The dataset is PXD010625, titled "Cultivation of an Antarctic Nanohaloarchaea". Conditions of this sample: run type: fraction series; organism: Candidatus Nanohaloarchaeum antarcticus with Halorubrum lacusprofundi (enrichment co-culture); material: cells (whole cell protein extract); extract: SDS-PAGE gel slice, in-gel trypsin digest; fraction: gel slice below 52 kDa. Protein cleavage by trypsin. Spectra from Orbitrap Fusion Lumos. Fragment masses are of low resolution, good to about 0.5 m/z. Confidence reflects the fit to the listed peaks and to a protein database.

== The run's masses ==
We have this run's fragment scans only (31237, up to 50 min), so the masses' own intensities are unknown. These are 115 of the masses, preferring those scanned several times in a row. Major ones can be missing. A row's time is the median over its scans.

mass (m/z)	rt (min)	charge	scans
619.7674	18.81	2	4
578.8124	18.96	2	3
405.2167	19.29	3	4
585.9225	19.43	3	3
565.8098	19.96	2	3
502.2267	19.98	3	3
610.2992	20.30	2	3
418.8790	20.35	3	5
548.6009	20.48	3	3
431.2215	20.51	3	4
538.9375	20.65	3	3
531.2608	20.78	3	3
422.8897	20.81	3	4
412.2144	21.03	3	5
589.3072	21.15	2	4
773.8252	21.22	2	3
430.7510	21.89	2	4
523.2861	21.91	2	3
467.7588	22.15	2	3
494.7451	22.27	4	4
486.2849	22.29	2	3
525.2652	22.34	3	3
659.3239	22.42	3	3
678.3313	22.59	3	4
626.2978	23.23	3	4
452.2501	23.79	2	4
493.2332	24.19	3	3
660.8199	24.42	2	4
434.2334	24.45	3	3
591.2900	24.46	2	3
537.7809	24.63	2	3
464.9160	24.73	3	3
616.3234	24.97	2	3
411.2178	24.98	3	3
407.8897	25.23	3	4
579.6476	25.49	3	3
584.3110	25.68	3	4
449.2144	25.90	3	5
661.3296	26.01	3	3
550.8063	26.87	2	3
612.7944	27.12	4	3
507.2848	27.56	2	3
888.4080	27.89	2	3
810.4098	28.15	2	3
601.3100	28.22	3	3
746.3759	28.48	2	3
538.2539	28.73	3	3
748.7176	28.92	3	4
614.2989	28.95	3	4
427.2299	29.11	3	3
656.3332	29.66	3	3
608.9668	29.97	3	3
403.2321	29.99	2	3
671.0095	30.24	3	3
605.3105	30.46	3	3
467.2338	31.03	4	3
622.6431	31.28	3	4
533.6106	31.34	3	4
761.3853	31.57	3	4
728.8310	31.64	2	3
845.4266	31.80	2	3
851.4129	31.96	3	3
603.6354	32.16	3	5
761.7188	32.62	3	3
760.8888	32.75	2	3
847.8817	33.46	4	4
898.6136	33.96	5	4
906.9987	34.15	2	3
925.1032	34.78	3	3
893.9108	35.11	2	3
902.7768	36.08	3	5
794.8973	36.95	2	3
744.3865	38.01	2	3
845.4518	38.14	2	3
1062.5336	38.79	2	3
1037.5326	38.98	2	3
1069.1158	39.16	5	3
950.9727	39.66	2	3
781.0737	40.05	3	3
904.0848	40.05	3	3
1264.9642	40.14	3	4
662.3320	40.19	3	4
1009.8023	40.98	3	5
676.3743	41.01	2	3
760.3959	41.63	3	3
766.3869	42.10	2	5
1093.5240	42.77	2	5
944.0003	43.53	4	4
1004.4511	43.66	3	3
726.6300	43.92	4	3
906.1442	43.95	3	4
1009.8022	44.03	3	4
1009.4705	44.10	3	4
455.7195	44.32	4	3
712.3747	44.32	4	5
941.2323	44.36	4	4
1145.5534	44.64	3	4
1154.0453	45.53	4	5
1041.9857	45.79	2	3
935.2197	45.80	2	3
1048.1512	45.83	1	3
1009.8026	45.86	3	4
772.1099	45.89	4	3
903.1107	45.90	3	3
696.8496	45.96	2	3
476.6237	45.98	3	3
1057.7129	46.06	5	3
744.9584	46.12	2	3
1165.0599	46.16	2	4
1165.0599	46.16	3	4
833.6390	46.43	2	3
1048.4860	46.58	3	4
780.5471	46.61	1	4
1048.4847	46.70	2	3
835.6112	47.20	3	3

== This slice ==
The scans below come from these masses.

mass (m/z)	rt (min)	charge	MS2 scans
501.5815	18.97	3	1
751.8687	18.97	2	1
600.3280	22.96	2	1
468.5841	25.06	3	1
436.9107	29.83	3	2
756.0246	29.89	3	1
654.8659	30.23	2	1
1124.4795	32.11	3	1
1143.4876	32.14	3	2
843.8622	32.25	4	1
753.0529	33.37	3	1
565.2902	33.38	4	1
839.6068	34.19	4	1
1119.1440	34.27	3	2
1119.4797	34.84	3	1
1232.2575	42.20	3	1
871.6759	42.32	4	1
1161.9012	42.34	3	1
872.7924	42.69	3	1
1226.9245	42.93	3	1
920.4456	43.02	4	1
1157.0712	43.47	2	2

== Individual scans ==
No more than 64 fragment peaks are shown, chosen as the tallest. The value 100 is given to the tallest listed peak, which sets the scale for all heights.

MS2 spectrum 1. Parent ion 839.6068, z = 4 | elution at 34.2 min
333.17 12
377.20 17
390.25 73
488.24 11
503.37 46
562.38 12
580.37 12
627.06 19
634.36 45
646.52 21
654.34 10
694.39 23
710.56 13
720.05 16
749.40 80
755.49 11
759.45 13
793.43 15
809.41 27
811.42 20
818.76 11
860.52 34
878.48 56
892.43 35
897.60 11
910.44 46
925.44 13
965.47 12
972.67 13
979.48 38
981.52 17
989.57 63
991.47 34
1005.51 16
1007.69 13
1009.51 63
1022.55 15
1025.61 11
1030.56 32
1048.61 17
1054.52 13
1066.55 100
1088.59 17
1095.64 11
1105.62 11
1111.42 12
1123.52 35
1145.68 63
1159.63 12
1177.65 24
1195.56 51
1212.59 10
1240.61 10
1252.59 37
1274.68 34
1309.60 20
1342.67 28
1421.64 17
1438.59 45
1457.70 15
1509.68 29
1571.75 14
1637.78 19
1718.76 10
Top hit: VVDEHNDTVNEGEAQFNDFESTEDMLGSAR [90%]
What each peak is: y(3) at 333.17; y(4) at 390.25; y(5) at 503.37; b(10)^2 or b(5)-H2O at 562.38; b(5) at 580.37; b(11)^2 at 627.06; y(6) at 634.36; b(6) at 694.39; b(13)^2 at 720.05; y(7) at 749.40; b(14)^2 at 755.49; b(7) at 809.41; y(8) at 878.48; b(8)-H2O at 892.43; b(8) at 910.44; y(9) at 979.48; a(9) at 981.52; b(9)-H2O at 991.47; b(18)^2 at 1007.69; b(9) at 1009.51; y(10)-H2O at 1048.61; y(10) at 1066.55; b(10)-H2O at 1105.62; b(10) at 1123.52; b(20)^2 at 1145.68; y(11)-H2O at 1177.65; y(11) at 1195.56; b(11) at 1252.59; b(12) at 1309.60; y(12) at 1342.67; b(13)-NH3 at 1421.64; b(13) at 1438.59; y(13) at 1457.70; b(14) at 1509.68; y(14) at 1571.75; b(15) at 1637.78; y(15) at 1718.76

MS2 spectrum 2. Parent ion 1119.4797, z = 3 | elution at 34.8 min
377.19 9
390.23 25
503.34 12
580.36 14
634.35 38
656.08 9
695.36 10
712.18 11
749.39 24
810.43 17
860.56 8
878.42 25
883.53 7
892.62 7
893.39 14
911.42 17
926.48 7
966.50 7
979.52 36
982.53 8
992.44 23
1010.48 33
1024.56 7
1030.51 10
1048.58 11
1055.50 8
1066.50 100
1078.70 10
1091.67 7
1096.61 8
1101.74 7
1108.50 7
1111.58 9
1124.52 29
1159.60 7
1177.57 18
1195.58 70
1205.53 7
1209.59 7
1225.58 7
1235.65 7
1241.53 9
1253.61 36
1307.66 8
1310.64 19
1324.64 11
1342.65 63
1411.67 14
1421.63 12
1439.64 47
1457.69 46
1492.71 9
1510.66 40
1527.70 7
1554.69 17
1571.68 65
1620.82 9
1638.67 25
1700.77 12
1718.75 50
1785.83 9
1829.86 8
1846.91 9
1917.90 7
Relative to scan 1, the neutral mass is about 1.02 Da heavier. Shared peaks include that scan's y(8), y(9), y(10), y(11), y(12), y(13), y(14) and y(15).
Top hit: VVDEHN(deam)DTVNEGEAQFNDFESTEDMLGSAR [95%]
What each peak is: y(4) at 390.23; y(5) at 503.34; b(5) at 580.36; y(6) at 634.35; b(12)^2 at 656.08; b(6) at 695.36; y(7) at 749.39; b(7) at 810.43; y(8) at 878.42; b(16)^2 or b(8)-H2O at 893.39; b(8) at 911.42; y(9) at 979.52; a(9) at 982.53; b(9)-H2O at 992.44; b(9) at 1010.48; y(10)-H2O at 1048.58; y(10) at 1066.50; a(10) at 1096.61; b(10) at 1124.52; y(11)-H2O at 1177.57; y(11) at 1195.58; a(11) at 1225.58; b(11)-H2O at 1235.65; b(11) at 1253.61; b(12) at 1310.64; y(12)-H2O at 1324.64; y(12) at 1342.65; a(13) at 1411.67; b(13)-H2O at 1421.63; b(13) at 1439.64; y(13) at 1457.69; b(14)-H2O at 1492.71; b(14) at 1510.66; y(14)-NH3 at 1554.69; y(14) at 1571.68; b(15) at 1638.67; y(15)-H2O at 1700.77; y(15) at 1718.75; b(16) at 1785.83; y(16)-NH3 at 1829.86; y(16) at 1846.91; y(17) at 1917.90

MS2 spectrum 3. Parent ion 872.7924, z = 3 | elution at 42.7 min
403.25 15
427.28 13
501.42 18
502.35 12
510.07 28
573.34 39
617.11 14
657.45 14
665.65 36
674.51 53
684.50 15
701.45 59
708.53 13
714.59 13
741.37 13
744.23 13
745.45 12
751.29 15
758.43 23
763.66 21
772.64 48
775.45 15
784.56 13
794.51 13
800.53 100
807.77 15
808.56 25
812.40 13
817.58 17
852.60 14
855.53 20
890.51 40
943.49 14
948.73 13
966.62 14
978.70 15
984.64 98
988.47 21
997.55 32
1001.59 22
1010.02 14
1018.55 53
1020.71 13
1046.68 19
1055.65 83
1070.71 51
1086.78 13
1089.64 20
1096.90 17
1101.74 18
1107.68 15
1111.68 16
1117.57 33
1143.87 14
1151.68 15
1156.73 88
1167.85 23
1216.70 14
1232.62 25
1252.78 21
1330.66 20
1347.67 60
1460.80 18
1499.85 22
Top hit: QIREFTDQVDDLTALAVQAVVER [99%]
What each peak is: y(3) at 403.25; y(4) at 502.35; b(8)^2 at 510.07; y(5) at 573.34; b(10)^2 at 617.11; b(5)-NH3 at 657.45; b(11)^2 at 674.51; y(6) at 701.45; b(6)-NH3 at 758.43; b(13)-H2O^2 at 772.64; b(6) at 775.45; y(7) at 800.53; b(7) at 890.51; y(9)-H2O at 966.62; y(9) at 984.64; b(8)-NH3 at 1001.59; b(8) at 1018.55; y(10) at 1055.65; a(9) at 1089.64; b(20)^2 at 1107.68; b(9) at 1117.57; y(11) at 1156.73; b(10) at 1232.62; y(12)-NH3 at 1252.78; b(11)-NH3 at 1330.66; b(11) at 1347.67; b(12) at 1460.80; y(14) at 1499.85

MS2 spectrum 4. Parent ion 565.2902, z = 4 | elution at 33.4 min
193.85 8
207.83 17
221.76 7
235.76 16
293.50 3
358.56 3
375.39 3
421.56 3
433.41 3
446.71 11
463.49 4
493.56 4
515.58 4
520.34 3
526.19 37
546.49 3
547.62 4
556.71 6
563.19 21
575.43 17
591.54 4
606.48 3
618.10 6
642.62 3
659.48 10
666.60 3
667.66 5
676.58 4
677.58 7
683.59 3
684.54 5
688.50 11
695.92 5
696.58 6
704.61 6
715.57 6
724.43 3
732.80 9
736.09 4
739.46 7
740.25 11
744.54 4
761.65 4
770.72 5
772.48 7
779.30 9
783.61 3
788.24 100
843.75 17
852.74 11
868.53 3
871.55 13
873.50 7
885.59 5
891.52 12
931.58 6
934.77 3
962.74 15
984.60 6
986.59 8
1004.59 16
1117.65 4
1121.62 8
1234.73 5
Top hit: AYVGYEPSGVLHIGHMLTANK via the M+1 peak [99%]
What each peak is: y(4) at 433.41; y(5) at 546.49; y(11)^2 at 618.10; y(6)-H2O at 659.48; y(12)^2 at 667.66; y(6) at 677.58; y(13)^2 at 695.92; y(14)^2 at 739.46; y(15)-H2O^2 at 779.30; y(15)^2 at 788.24; y(16)-H2O^2 at 843.75; y(16)^2 at 852.74; y(8) at 871.55; y(18)^2 at 962.74; y(9) at 984.60; y(10) at 1121.62; y(11) at 1234.73

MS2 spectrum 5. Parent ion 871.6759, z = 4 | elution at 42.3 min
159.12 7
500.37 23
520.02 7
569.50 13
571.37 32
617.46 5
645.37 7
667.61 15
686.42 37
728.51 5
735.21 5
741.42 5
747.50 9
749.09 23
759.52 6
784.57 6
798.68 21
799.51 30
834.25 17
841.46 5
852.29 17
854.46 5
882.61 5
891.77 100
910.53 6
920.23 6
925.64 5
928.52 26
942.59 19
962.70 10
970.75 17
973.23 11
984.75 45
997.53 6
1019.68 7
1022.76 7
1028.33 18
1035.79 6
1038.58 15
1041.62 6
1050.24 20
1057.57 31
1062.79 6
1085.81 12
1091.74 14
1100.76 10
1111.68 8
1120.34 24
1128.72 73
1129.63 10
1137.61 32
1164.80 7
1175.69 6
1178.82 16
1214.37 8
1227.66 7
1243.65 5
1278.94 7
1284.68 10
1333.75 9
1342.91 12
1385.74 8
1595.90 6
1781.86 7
Top hit: DSAAIATRHDVPVYVADWMTGVAEEIDAPVER [99%]
What each peak is: imm W at 159.12; y(4) at 500.37; b(10)^2 at 520.02; b(11)^2 at 569.50; y(5) at 571.37; b(13)^2 at 667.61; y(6) at 686.42; b(14)^2 at 749.09; b(15)^2 at 798.68; y(7) at 799.51; b(16)^2 at 834.25; y(15)^2 at 852.29; b(17)-H2O^2 at 882.61; b(17)^2 at 891.77; y(8)-H2O at 910.53; y(8) at 928.52; b(18)^2 at 984.75; b(10) at 1038.58; b(19)^2 at 1050.24; y(9) at 1057.57; b(20)-H2O^2 at 1091.74; b(20)^2 at 1100.76; y(10)-NH3 at 1111.68; b(21)-H2O^2 at 1120.34; y(10) at 1128.72; y(10) iso1 at 1129.63; b(11) at 1137.61; b(22)^2 at 1178.82; b(23)^2 at 1214.37; y(11) at 1227.66; b(24)^2 at 1278.94; y(12) at 1284.68; b(13) at 1333.75; y(13) at 1385.74; b(15) at 1595.90; b(17) at 1781.86

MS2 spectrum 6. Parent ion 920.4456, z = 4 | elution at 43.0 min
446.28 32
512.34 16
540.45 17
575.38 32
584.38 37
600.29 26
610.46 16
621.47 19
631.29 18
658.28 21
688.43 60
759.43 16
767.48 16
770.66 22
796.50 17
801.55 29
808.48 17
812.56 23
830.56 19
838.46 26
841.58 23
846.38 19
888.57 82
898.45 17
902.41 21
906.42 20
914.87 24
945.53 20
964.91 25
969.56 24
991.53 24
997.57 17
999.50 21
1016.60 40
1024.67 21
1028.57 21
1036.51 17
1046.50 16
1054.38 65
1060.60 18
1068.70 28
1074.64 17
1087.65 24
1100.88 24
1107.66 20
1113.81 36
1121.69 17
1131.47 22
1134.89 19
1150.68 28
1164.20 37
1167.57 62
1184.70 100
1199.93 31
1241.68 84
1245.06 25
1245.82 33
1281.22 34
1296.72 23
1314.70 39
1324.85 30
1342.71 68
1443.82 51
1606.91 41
Top hit: EGNVAEGPGENIFMVNDGEIYTTGPAQSILEGITR [90%]
What each peak is: y(4) at 446.28; y(5) at 575.38; b(6) at 600.29; y(12)^2 at 621.47; y(6) at 688.43; y(7) at 801.55; y(8) at 888.57; y(9) at 1016.60; b(11)-H2O at 1036.51; b(11) at 1054.38; y(10) at 1087.65; b(12) at 1167.57; y(11) at 1184.70; y(12) at 1241.68; b(25)^2 at 1296.72; b(13) at 1314.70; y(13) at 1342.71; y(14) at 1443.82; y(15) at 1606.91

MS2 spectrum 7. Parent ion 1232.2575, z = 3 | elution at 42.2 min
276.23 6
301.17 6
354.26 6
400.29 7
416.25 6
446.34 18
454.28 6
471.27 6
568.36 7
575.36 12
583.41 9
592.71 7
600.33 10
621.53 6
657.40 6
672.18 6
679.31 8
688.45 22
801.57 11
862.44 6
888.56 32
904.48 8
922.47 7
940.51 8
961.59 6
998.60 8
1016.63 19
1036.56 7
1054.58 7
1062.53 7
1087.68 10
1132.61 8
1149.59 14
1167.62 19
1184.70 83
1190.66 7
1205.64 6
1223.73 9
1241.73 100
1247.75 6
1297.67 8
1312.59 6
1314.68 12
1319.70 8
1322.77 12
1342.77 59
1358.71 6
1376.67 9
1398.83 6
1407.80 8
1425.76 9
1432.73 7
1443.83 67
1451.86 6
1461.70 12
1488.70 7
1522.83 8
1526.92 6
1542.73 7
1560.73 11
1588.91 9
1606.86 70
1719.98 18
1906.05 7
Against scan 6, this peptide measures about 16.00 Da heavier. Recurring here: scan 6's y(9), y(10), y(11), y(12), y(12)^2, y(13), y(14) and y(15).
Top hit: EGNVAEGPGENIFM(ox)VNDGEIYTTGPAQSILEGITR [99%]
What each peak is: y(2) at 276.23; b(3) at 301.17; b(4) at 400.29; y(4) at 446.34; b(5)-NH3 at 454.28; b(5) at 471.27; y(5) at 575.36; b(6) at 600.33; y(12)^2 at 621.53; b(7) at 657.40; y(6) at 688.45; y(7) at 801.57; y(8) at 888.56; b(10)-H2O at 922.47; b(10) at 940.51; y(9)-H2O at 998.60; y(9) at 1016.63; b(11) at 1054.58; y(10) at 1087.68; b(12)-H2O at 1149.59; b(12) at 1167.62; y(11) at 1184.70; y(12)-H2O at 1223.73; y(12) at 1241.73; b(13)-NH3 at 1297.67; b(13) at 1314.68; y(13) at 1342.77; y(14)-H2O at 1425.76; y(14) at 1443.83; b(14) at 1461.70; b(15)-H2O at 1542.73; b(15) at 1560.73; y(15)-H2O at 1588.91; y(15) at 1606.86; y(16) at 1719.98; y(18) at 1906.05

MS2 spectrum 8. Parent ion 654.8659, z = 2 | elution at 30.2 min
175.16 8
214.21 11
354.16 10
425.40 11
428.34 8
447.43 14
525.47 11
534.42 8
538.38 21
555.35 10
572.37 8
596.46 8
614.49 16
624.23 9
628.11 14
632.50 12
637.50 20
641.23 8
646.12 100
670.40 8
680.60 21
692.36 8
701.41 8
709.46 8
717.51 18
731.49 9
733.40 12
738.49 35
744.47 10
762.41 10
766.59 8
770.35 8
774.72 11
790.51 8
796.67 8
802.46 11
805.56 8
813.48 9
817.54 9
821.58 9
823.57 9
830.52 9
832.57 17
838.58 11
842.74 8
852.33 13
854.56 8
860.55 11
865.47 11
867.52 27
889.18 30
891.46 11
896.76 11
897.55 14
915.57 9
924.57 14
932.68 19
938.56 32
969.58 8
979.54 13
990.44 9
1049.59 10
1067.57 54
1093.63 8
Top hit: QLEAESIHILR [99%]
What each peak is: y(1) at 175.16; a(2) at 214.21; b(3)-NH3 at 354.16; y(9)^2 at 534.42; y(4) at 538.38; b(6)-NH3 at 641.23; precursor-H2O^2 at 646.12; y(6) at 738.49; y(7) at 867.52; b(8)-NH3 at 891.46; y(8) at 938.56; y(9)-H2O at 1049.59; y(9) at 1067.57

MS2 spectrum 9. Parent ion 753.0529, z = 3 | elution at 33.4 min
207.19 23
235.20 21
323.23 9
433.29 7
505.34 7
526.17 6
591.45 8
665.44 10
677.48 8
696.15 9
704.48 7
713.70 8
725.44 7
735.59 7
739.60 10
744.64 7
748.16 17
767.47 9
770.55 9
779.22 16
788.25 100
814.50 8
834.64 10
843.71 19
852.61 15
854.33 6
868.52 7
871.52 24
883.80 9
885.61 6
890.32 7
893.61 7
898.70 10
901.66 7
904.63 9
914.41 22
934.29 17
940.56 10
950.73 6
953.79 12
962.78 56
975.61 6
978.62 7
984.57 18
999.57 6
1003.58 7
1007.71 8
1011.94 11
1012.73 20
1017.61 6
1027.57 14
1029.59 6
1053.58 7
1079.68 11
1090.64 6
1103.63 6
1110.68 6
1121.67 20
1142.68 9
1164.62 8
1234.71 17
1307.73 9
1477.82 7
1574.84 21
Top hit: AYVGYEPSGVLHIGHMLTANK [99%]
What each peak is: a(2) at 207.19; b(2) at 235.20; y(4) at 433.29; y(6) at 677.48; y(13)^2 at 696.15; y(14)^2 at 739.60; y(15)^2 at 788.25; y(7) at 814.50; y(16)-H2O^2 at 843.71; y(16)^2 at 852.61; y(8) at 871.52; y(17)^2 at 934.29; y(18)^2 at 962.78; y(9) at 984.57; y(19)^2 at 1011.94; y(10)-H2O at 1103.63; y(10) at 1121.67; y(11) at 1234.71; y(14) at 1477.82; y(15) at 1574.84

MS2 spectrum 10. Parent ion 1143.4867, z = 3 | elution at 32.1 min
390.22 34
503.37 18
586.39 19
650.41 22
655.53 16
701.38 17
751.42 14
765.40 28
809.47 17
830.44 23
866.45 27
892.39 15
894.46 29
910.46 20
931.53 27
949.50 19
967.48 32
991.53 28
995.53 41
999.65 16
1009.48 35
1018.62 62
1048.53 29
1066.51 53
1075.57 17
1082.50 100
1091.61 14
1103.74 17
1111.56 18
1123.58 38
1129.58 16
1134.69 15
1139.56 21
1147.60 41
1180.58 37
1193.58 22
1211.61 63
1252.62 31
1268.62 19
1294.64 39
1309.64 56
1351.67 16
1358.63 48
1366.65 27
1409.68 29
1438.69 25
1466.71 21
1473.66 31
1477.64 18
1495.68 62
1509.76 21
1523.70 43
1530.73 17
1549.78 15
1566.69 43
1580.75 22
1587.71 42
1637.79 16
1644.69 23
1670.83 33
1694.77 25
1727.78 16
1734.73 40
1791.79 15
Top hit: VVDEH(cam)NDTVNEGEAQFNDFESTEDM(ox)LGSAR [20%]; alternatively VVDEHNDTVNE(cam)GEAQFNDFESTEDM(ox)LGSAR [15%]; alternatively VVDEHNDTVNEGE(cam)AQFNDFESTEDM(ox)LGSAR [10%]; alternatively VVD(cam)EHNDTVNEGEAQFNDFESTEDM(ox)LGSAR [10%]
The doubt is over which residue is modified.
What each peak is, taking the likeliest candidate: y(4) at 390.22; y(5) at 503.37; y(6) at 650.41; b(11)^2 at 655.53; b(6) at 751.42; y(7) at 765.40; b(7) at 866.45; y(8) at 894.46; b(8)-H2O at 949.50; b(8) or y(17)^2 at 967.48; y(9) at 995.53; b(9)-H2O at 1048.53; b(9) at 1066.51; y(10) at 1082.50; b(10) at 1180.58; y(11)-H2O at 1193.58; y(11) at 1211.61; b(11) at 1309.64; y(12) at 1358.63; b(12) at 1366.65; y(13) at 1473.66; b(13)-H2O at 1477.64; b(13) at 1495.68; b(14) at 1566.69; y(14) at 1587.71; b(15) at 1694.77; y(15) at 1734.73

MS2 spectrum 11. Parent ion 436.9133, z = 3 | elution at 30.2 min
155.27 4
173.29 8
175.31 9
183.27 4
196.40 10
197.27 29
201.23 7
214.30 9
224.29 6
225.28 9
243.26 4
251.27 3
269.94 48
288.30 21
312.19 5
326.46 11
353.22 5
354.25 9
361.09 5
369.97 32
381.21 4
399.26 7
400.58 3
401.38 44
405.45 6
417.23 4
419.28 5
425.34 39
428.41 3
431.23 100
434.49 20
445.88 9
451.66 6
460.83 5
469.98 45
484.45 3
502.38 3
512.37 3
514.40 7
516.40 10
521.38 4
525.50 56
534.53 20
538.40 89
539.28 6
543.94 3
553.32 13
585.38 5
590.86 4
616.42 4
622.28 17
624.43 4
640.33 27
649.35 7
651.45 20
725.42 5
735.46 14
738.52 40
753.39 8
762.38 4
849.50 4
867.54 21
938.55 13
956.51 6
The same neutral mass as scan 8, in a different charge state and at about the same time. The peaks in common include that scan's y(1), y(4), y(6), y(7), y(8) and y(9)^2.
Top hit: QLEAESIHILR [99%]
What each peak is: y(1) at 175.31; y(3)^2 at 201.23; a(2) at 214.30; y(4)^2 at 269.94; y(2) at 288.30; y(5)^2 at 326.46; b(3)-H2O at 353.22; b(3)-NH3 at 354.25; y(6)^2 at 369.97; y(3) at 401.38; y(7)-H2O^2 or b(4)-NH3 at 425.34; precursor-H2O^3 at 431.23; y(7)^2 at 434.49; b(8)-H2O^2 at 445.88; y(8)^2 at 469.98; y(4)-NH3 at 521.38; y(9)-H2O^2 at 525.50; y(9)^2 at 534.53; y(4) at 538.40; y(4) iso1 at 539.28; b(5)-H2O at 553.32; y(10)^2 at 590.86; b(6)-H2O at 640.33; y(5) at 651.45; y(6) at 738.52; b(7)-H2O at 753.39; y(7)-H2O at 849.50; y(7) at 867.54; y(8) at 938.55

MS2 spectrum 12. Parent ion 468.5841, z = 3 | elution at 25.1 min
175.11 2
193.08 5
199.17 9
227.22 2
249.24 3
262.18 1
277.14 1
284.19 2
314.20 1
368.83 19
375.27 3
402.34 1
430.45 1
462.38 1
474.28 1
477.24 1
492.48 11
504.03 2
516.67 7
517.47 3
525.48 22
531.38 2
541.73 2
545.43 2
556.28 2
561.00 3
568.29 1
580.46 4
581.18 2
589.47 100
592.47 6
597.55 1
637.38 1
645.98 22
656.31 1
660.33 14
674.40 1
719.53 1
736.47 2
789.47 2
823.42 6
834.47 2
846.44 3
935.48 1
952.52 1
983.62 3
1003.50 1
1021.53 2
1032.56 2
Top hit: IIGAPTDYGANRR [99%]
What each peak is: a(2) at 199.17; b(2) at 227.22; y(6)^2 at 368.83; y(9)^2 at 525.48; y(10)^2 at 561.00; y(11)-H2O^2 at 580.46; y(11)^2 at 589.47; y(12)^2 at 645.98; y(6) at 736.47; y(7)-NH3 at 834.47

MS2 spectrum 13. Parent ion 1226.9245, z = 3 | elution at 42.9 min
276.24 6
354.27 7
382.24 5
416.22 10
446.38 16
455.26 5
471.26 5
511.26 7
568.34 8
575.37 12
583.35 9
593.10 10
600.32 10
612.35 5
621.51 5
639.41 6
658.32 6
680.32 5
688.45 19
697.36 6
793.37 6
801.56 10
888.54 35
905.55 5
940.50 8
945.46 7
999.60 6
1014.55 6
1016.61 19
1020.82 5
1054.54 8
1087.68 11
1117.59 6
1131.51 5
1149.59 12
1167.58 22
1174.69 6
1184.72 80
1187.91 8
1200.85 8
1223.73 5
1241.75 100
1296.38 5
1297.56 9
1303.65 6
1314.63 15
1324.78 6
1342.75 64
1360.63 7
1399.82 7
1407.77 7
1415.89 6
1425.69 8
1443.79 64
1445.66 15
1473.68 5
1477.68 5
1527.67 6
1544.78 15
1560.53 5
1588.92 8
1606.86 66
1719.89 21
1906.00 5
The same neutral mass as scan 6, at another charge and at about the same time. The peaks in common include that scan's y(9), y(10), y(11), y(12), y(12)^2, y(13), y(14) and y(15).
Top hit: EGNVAEGPGENIFMVNDGEIYTTGPAQSILEGITR [99%]
What each peak is: y(2) at 276.24; b(4)-H2O at 382.24; y(4) at 446.38; b(5) at 471.26; y(5) at 575.37; b(6)-NH3 at 583.35; y(11)^2 at 593.10; b(6) at 600.32; y(12)^2 at 621.51; b(7)-H2O at 639.41; y(6) at 688.45; b(9)-H2O at 793.37; y(7) at 801.56; y(8) at 888.54; b(10) at 940.50; y(9)-NH3 at 999.60; y(9) at 1016.61; b(11) at 1054.54; y(10) at 1087.68; y(21)^2 at 1117.59; b(12)-H2O at 1149.59; b(12) at 1167.58; y(11) at 1184.72; y(12)-H2O at 1223.73; y(12) at 1241.75; b(13)-NH3 at 1297.56; b(13) at 1314.63; y(13)-H2O at 1324.78; y(13) at 1342.75; y(26)-H2O^2 or y(14)-H2O at 1425.69; y(14) at 1443.79; b(14) at 1445.66; b(15)-NH3 at 1527.67; b(15) at 1544.78; y(15)-H2O at 1588.92; y(15) at 1606.86; y(16) at 1719.89; y(18) at 1906.00

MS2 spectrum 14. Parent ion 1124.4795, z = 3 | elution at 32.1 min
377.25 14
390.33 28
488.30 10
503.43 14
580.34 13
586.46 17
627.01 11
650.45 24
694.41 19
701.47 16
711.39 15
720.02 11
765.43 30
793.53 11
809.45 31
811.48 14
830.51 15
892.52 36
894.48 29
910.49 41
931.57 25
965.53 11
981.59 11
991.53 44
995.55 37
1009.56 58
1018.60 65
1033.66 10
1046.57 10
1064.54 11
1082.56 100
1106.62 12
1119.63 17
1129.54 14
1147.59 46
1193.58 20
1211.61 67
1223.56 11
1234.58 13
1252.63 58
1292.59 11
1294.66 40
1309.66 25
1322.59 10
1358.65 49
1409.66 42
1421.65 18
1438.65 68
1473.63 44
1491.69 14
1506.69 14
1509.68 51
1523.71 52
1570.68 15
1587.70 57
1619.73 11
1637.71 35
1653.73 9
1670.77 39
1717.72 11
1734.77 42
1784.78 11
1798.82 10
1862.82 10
Compared with scan 1, this peptide measures about 16.02 Da heavier. Shared peaks include scan 1's b(11)^2, b(12), b(13), b(13)^2, b(14), b(15), y(4) and y(5). Moved by the same mass: that scan's y(6) to 650.45, y(7) to 765.43, y(8) to 894.48, y(9) to 995.55, y(10) to 1082.56.
Top hit: VVDEHNDTVNEGEAQFNDFESTEDM(ox)LGSAR [99%]
What each peak is: y(4) at 390.33; y(5) at 503.43; b(5) at 580.34; b(11)^2 at 627.01; y(6) at 650.45; b(6) at 694.41; b(13)^2 at 720.02; y(7) at 765.43; b(7) at 809.45; b(8)-H2O or b(16)^2 at 892.52; y(8) at 894.48; b(8) at 910.49; a(9) at 981.59; b(9)-H2O at 991.53; y(9) at 995.55; b(9) at 1009.56; y(10)-H2O at 1064.54; y(10) at 1082.56; b(10)-NH3 at 1106.62; y(11)-H2O at 1193.58; y(11) at 1211.61; b(11)-H2O at 1234.58; b(11) at 1252.63; b(12)-NH3 at 1292.59; b(12) at 1309.66; y(12) at 1358.65; b(13)-NH3 at 1421.65; b(13) at 1438.65; y(13) at 1473.63; b(26)^2 or b(14)-H2O at 1491.69; b(14) at 1509.68; y(14)-NH3 at 1570.68; y(14) at 1587.70; b(15)-H2O at 1619.73; b(15) at 1637.71; y(15) at 1734.77; b(16) at 1784.78; y(16) at 1862.82

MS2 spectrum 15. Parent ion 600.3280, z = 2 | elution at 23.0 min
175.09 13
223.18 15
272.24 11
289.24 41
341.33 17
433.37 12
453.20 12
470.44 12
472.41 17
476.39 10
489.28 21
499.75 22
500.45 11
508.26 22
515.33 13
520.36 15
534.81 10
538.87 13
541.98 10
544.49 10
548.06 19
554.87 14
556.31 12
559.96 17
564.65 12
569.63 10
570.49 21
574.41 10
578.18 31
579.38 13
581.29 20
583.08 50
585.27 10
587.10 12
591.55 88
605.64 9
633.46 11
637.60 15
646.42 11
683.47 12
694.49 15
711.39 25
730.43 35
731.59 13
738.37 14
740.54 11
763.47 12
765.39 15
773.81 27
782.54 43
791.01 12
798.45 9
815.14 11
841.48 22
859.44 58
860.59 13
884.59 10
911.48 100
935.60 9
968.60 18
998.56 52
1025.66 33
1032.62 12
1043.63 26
Top hit: ALREQLAEGGR [99%]
What each peak is: y(1) at 175.09; y(3)-NH3 at 272.24; y(3) at 289.24; b(3) at 341.33; b(4) at 470.44; y(5) at 489.28; precursor-H2O^2 at 591.55; b(6) at 711.39; y(7) at 730.43; y(7) iso1 at 731.59; b(7) at 782.54; y(8)-H2O at 841.48; y(8) at 859.44; y(8) iso1 at 860.59; b(8) at 911.48; b(9) at 968.60; y(9)-NH3 at 998.56; b(10) at 1025.66

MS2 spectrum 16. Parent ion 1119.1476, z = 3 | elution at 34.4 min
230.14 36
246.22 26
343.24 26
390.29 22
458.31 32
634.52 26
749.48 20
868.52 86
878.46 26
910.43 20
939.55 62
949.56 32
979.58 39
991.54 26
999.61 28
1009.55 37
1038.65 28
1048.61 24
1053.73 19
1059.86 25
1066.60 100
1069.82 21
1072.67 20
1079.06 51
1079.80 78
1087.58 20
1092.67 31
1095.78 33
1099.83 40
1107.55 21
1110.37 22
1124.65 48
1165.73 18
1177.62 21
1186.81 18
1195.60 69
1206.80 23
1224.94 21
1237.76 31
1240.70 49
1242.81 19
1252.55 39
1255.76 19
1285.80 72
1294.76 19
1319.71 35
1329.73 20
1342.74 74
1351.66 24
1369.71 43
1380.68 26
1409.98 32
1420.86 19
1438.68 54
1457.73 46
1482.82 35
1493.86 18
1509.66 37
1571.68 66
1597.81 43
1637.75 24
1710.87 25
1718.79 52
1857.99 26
The same neutral mass as scan 1, in a different charge state and at about the same time. Recurring here: scan 1's y(8), y(9), y(10), y(11), y(12), y(13), y(14) and y(15).
Top hit: VVDEHNDTVNEGEAQFNDFESTEDMLGSAR [99%]
What each peak is: y(2) at 246.22; y(4) at 390.29; y(6) at 634.52; y(7) at 749.48; y(8) at 878.46; b(8) at 910.43; y(9) at 979.58; b(9)-H2O at 991.54; b(9) at 1009.55; y(10)-H2O at 1048.61; y(10) at 1066.60; y(11)-H2O at 1177.62; y(11) at 1195.60; b(11) at 1252.55; y(12) at 1342.74; b(13) at 1438.68; y(13) at 1457.73; b(14) at 1509.66; y(14) at 1571.68; b(15) at 1637.75; y(15) at 1718.79

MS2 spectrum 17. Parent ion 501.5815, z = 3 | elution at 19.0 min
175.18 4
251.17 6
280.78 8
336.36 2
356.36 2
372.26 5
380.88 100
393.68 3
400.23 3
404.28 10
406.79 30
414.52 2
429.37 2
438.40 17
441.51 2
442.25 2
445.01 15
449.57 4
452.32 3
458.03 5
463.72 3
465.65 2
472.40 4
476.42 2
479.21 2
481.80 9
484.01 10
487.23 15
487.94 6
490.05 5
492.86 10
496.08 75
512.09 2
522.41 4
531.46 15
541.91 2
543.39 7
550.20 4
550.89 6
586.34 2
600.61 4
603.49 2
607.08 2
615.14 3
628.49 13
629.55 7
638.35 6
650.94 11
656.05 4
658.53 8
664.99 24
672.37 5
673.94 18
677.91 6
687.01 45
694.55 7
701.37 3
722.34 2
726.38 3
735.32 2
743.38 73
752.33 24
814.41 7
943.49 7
Top hit: LGDRGEDAERGTAR [99%]
What each peak is: y(1) at 175.18; y(7)^2 at 380.88; y(4) at 404.28; y(11)^3 at 406.79; y(8)^2 at 438.40; b(4) at 442.25; y(12)^3 at 445.01; b(9)^2 at 472.40; y(10)^2 at 531.46; y(5)-NH3 at 543.39; b(6) at 628.49; b(13)^2 at 664.99; y(6)-NH3 at 672.37; b(7)-NH3 at 726.38; b(7) at 743.38; b(8) at 814.41; b(9) at 943.49

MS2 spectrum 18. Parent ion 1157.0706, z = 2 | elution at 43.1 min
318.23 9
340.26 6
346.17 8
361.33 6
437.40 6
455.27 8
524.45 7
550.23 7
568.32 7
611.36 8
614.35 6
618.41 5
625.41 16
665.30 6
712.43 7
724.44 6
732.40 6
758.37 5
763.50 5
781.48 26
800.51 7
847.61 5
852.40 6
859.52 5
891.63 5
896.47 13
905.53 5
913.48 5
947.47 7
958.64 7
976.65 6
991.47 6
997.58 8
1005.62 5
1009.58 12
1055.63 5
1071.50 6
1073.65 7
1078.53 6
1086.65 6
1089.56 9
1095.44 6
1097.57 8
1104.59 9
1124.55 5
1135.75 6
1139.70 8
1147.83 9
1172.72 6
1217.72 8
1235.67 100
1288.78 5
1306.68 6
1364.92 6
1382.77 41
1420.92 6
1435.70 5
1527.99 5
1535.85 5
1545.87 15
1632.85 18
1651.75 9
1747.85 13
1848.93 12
Top hit: IGFFTDSYFPEIDGVTYTIK [99%]
What each peak is: b(3) at 318.23; y(3) at 361.33; a(4) at 437.40; y(4) at 524.45; y(11)^2 at 618.41; y(5) at 625.41; y(6) at 724.44; y(7)-H2O at 763.50; y(7) at 781.48; y(8) at 896.47; b(8)-H2O at 913.48; y(9) at 1009.58; b(9) at 1078.53; precursor-H2O^2 at 1147.83; y(11)-H2O at 1217.72; y(11) at 1235.67; y(12) at 1382.77; y(13) at 1545.87; y(14) at 1632.85; y(15) at 1747.85; y(16) at 1848.93

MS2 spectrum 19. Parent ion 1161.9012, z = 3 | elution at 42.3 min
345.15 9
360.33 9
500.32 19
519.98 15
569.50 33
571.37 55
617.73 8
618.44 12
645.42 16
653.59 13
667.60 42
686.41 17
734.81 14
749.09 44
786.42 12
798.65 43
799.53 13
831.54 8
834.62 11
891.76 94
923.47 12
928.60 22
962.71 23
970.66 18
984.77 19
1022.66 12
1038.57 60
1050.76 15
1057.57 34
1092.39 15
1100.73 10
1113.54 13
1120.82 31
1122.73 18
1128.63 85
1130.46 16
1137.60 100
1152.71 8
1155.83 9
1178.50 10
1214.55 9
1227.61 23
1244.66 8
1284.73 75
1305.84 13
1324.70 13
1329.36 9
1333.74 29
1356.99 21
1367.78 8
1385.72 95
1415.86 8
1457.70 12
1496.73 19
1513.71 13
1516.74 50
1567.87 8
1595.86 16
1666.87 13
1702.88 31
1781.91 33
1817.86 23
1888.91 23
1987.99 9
The same neutral mass as scan 5, at another charge and at about the same time. Shared peaks include that scan's y(5), y(6), y(8), y(9), y(10), y(11), y(12) and y(13).
Top hit: DSAAIATRHDVPVYVADWMTGVAEEIDAPVER [99%]
What each peak is: b(4) at 345.15; y(4) at 500.32; b(10)^2 at 519.98; b(11)^2 at 569.50; y(5) at 571.37; b(12)^2 at 617.73; b(13)^2 at 667.60; y(6) at 686.41; b(14)^2 at 749.09; b(8) at 786.42; b(15)^2 at 798.65; b(17)^2 at 891.76; b(9) at 923.47; y(8) at 928.60; b(18)^2 at 984.77; b(10) at 1038.57; y(9) at 1057.57; b(20)^2 at 1100.73; y(10) at 1128.63; b(11) at 1137.60; b(22)^2 at 1178.50; b(23)^2 or y(22)-H2O^2 at 1214.55; y(11) at 1227.61; y(12) at 1284.73; b(13) at 1333.74; y(13)-H2O at 1367.78; y(13) at 1385.72; b(14) at 1496.73; y(27)^2 at 1513.71; y(14) at 1516.74; a(15) at 1567.87; b(15) at 1595.86; b(16) at 1666.87; y(15) at 1702.88; b(17) at 1781.91; y(16) at 1817.86; y(17) at 1888.91; y(18) at 1987.99

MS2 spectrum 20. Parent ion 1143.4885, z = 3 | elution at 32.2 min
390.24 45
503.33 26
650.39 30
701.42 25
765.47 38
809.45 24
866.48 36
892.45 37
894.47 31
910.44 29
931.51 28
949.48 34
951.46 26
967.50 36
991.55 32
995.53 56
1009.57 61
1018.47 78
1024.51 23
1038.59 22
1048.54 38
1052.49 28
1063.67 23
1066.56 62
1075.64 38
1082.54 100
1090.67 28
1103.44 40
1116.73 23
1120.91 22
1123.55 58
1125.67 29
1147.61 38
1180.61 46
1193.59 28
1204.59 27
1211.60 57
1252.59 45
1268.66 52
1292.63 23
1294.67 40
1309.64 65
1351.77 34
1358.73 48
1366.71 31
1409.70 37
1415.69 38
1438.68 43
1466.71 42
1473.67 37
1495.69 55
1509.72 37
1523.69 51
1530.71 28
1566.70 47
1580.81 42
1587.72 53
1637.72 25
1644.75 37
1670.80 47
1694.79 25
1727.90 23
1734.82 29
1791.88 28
Top hit: none found

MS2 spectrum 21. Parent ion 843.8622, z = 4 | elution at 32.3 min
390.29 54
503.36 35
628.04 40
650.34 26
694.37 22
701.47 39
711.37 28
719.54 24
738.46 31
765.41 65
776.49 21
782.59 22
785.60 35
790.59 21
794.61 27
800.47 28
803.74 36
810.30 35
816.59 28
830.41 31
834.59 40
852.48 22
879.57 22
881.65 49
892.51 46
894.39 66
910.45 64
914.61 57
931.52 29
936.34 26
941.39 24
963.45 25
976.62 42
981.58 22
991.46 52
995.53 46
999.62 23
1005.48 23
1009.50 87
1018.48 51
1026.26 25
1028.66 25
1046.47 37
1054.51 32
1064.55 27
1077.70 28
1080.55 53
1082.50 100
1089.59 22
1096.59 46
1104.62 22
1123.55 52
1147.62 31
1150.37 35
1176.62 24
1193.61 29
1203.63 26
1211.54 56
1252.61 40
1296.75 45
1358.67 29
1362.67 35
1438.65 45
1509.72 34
Top hit: VVDEHNDTVNEGEAQFNDFESTEDM(ox)LGSAR via the M+1 peak [99%]
What each peak is: y(4) at 390.29; y(5) at 503.36; y(6) at 650.34; b(6) at 694.37; y(7) at 765.41; y(14)^2 at 794.61; y(8) at 894.39; b(8) at 910.45; a(9) at 981.58; b(9)-H2O at 991.46; y(9) at 995.53; b(9) at 1009.50; y(10)-H2O at 1064.55; y(10) at 1082.50; b(10) at 1123.55; y(11)-H2O at 1193.61; y(11) at 1211.54; b(11) at 1252.61; y(12) at 1358.67; b(13) at 1438.65; b(14) at 1509.72

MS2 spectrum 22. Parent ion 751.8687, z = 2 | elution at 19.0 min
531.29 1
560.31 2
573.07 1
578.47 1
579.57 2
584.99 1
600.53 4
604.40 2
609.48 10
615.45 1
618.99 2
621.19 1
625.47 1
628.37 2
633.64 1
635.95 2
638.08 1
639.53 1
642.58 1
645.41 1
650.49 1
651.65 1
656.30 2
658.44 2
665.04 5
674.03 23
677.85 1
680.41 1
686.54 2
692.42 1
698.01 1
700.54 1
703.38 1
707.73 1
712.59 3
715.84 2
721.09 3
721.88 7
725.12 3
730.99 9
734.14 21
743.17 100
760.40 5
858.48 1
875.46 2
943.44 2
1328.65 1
Same neutral mass as scan 17, in a different charge state and at about the same time. The peaks in common include that scan's b(6), b(9) and b(13)^2.
Top hit: LGDRGEDAERGTAR [99%]
What each peak is: y(11)^2 at 609.48; b(6) at 628.37; b(13)^2 at 665.04; precursor-H2O^2 at 743.17; y(7) at 760.40; b(9) at 943.44

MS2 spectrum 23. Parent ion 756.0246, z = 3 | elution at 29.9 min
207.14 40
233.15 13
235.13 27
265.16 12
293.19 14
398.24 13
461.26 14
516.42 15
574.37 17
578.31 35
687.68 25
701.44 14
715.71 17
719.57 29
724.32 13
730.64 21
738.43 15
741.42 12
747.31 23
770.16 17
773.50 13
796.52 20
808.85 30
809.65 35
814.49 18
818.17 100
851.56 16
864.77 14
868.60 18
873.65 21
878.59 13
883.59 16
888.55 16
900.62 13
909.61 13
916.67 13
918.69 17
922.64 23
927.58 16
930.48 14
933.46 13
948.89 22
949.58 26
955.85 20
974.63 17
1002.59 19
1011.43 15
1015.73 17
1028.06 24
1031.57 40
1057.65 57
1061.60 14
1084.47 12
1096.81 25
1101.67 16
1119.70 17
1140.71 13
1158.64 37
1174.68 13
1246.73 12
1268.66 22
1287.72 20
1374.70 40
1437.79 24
Top hit: unassigned

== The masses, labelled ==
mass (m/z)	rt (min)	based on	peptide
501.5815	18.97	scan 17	LGDRGEDAERGTAR
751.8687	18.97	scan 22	LGDRGEDAERGTAR
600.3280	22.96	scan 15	ALREQLAEGGR
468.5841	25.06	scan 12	IIGAPTDYGANRR
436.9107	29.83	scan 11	QLEAESIHILR
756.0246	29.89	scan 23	not assigned
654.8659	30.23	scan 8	QLEAESIHILR
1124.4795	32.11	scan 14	VVDEHNDTVNEGEAQFNDFESTEDM(ox)LGSAR
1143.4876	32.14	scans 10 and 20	VVDEH(cam)NDTVNEGEAQFNDFESTEDM(ox)LGSAR (only a guess)
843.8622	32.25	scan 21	VVDEHNDTVNEGEAQFNDFESTEDM(ox)LGSAR via the M+1 peak
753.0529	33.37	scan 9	AYVGYEPSGVLHIGHMLTANK
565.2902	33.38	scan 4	AYVGYEPSGVLHIGHMLTANK via the M+1 peak
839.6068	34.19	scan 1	VVDEHNDTVNEGEAQFNDFESTEDMLGSAR
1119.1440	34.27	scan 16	VVDEHNDTVNEGEAQFNDFESTEDMLGSAR
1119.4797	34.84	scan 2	VVDEHN(deam)DTVNEGEAQFNDFESTEDMLGSAR
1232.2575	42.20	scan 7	EGNVAEGPGENIFM(ox)VNDGEIYTTGPAQSILEGITR
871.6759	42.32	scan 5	DSAAIATRHDVPVYVADWMTGVAEEIDAPVER
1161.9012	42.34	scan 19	DSAAIATRHDVPVYVADWMTGVAEEIDAPVER
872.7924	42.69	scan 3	QIREFTDQVDDLTALAVQAVVER
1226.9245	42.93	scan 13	EGNVAEGPGENIFMVNDGEIYTTGPAQSILEGITR
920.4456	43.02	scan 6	EGNVAEGPGENIFMVNDGEIYTTGPAQSILEGITR
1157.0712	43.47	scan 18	IGFFTDSYFPEIDGVTYTIK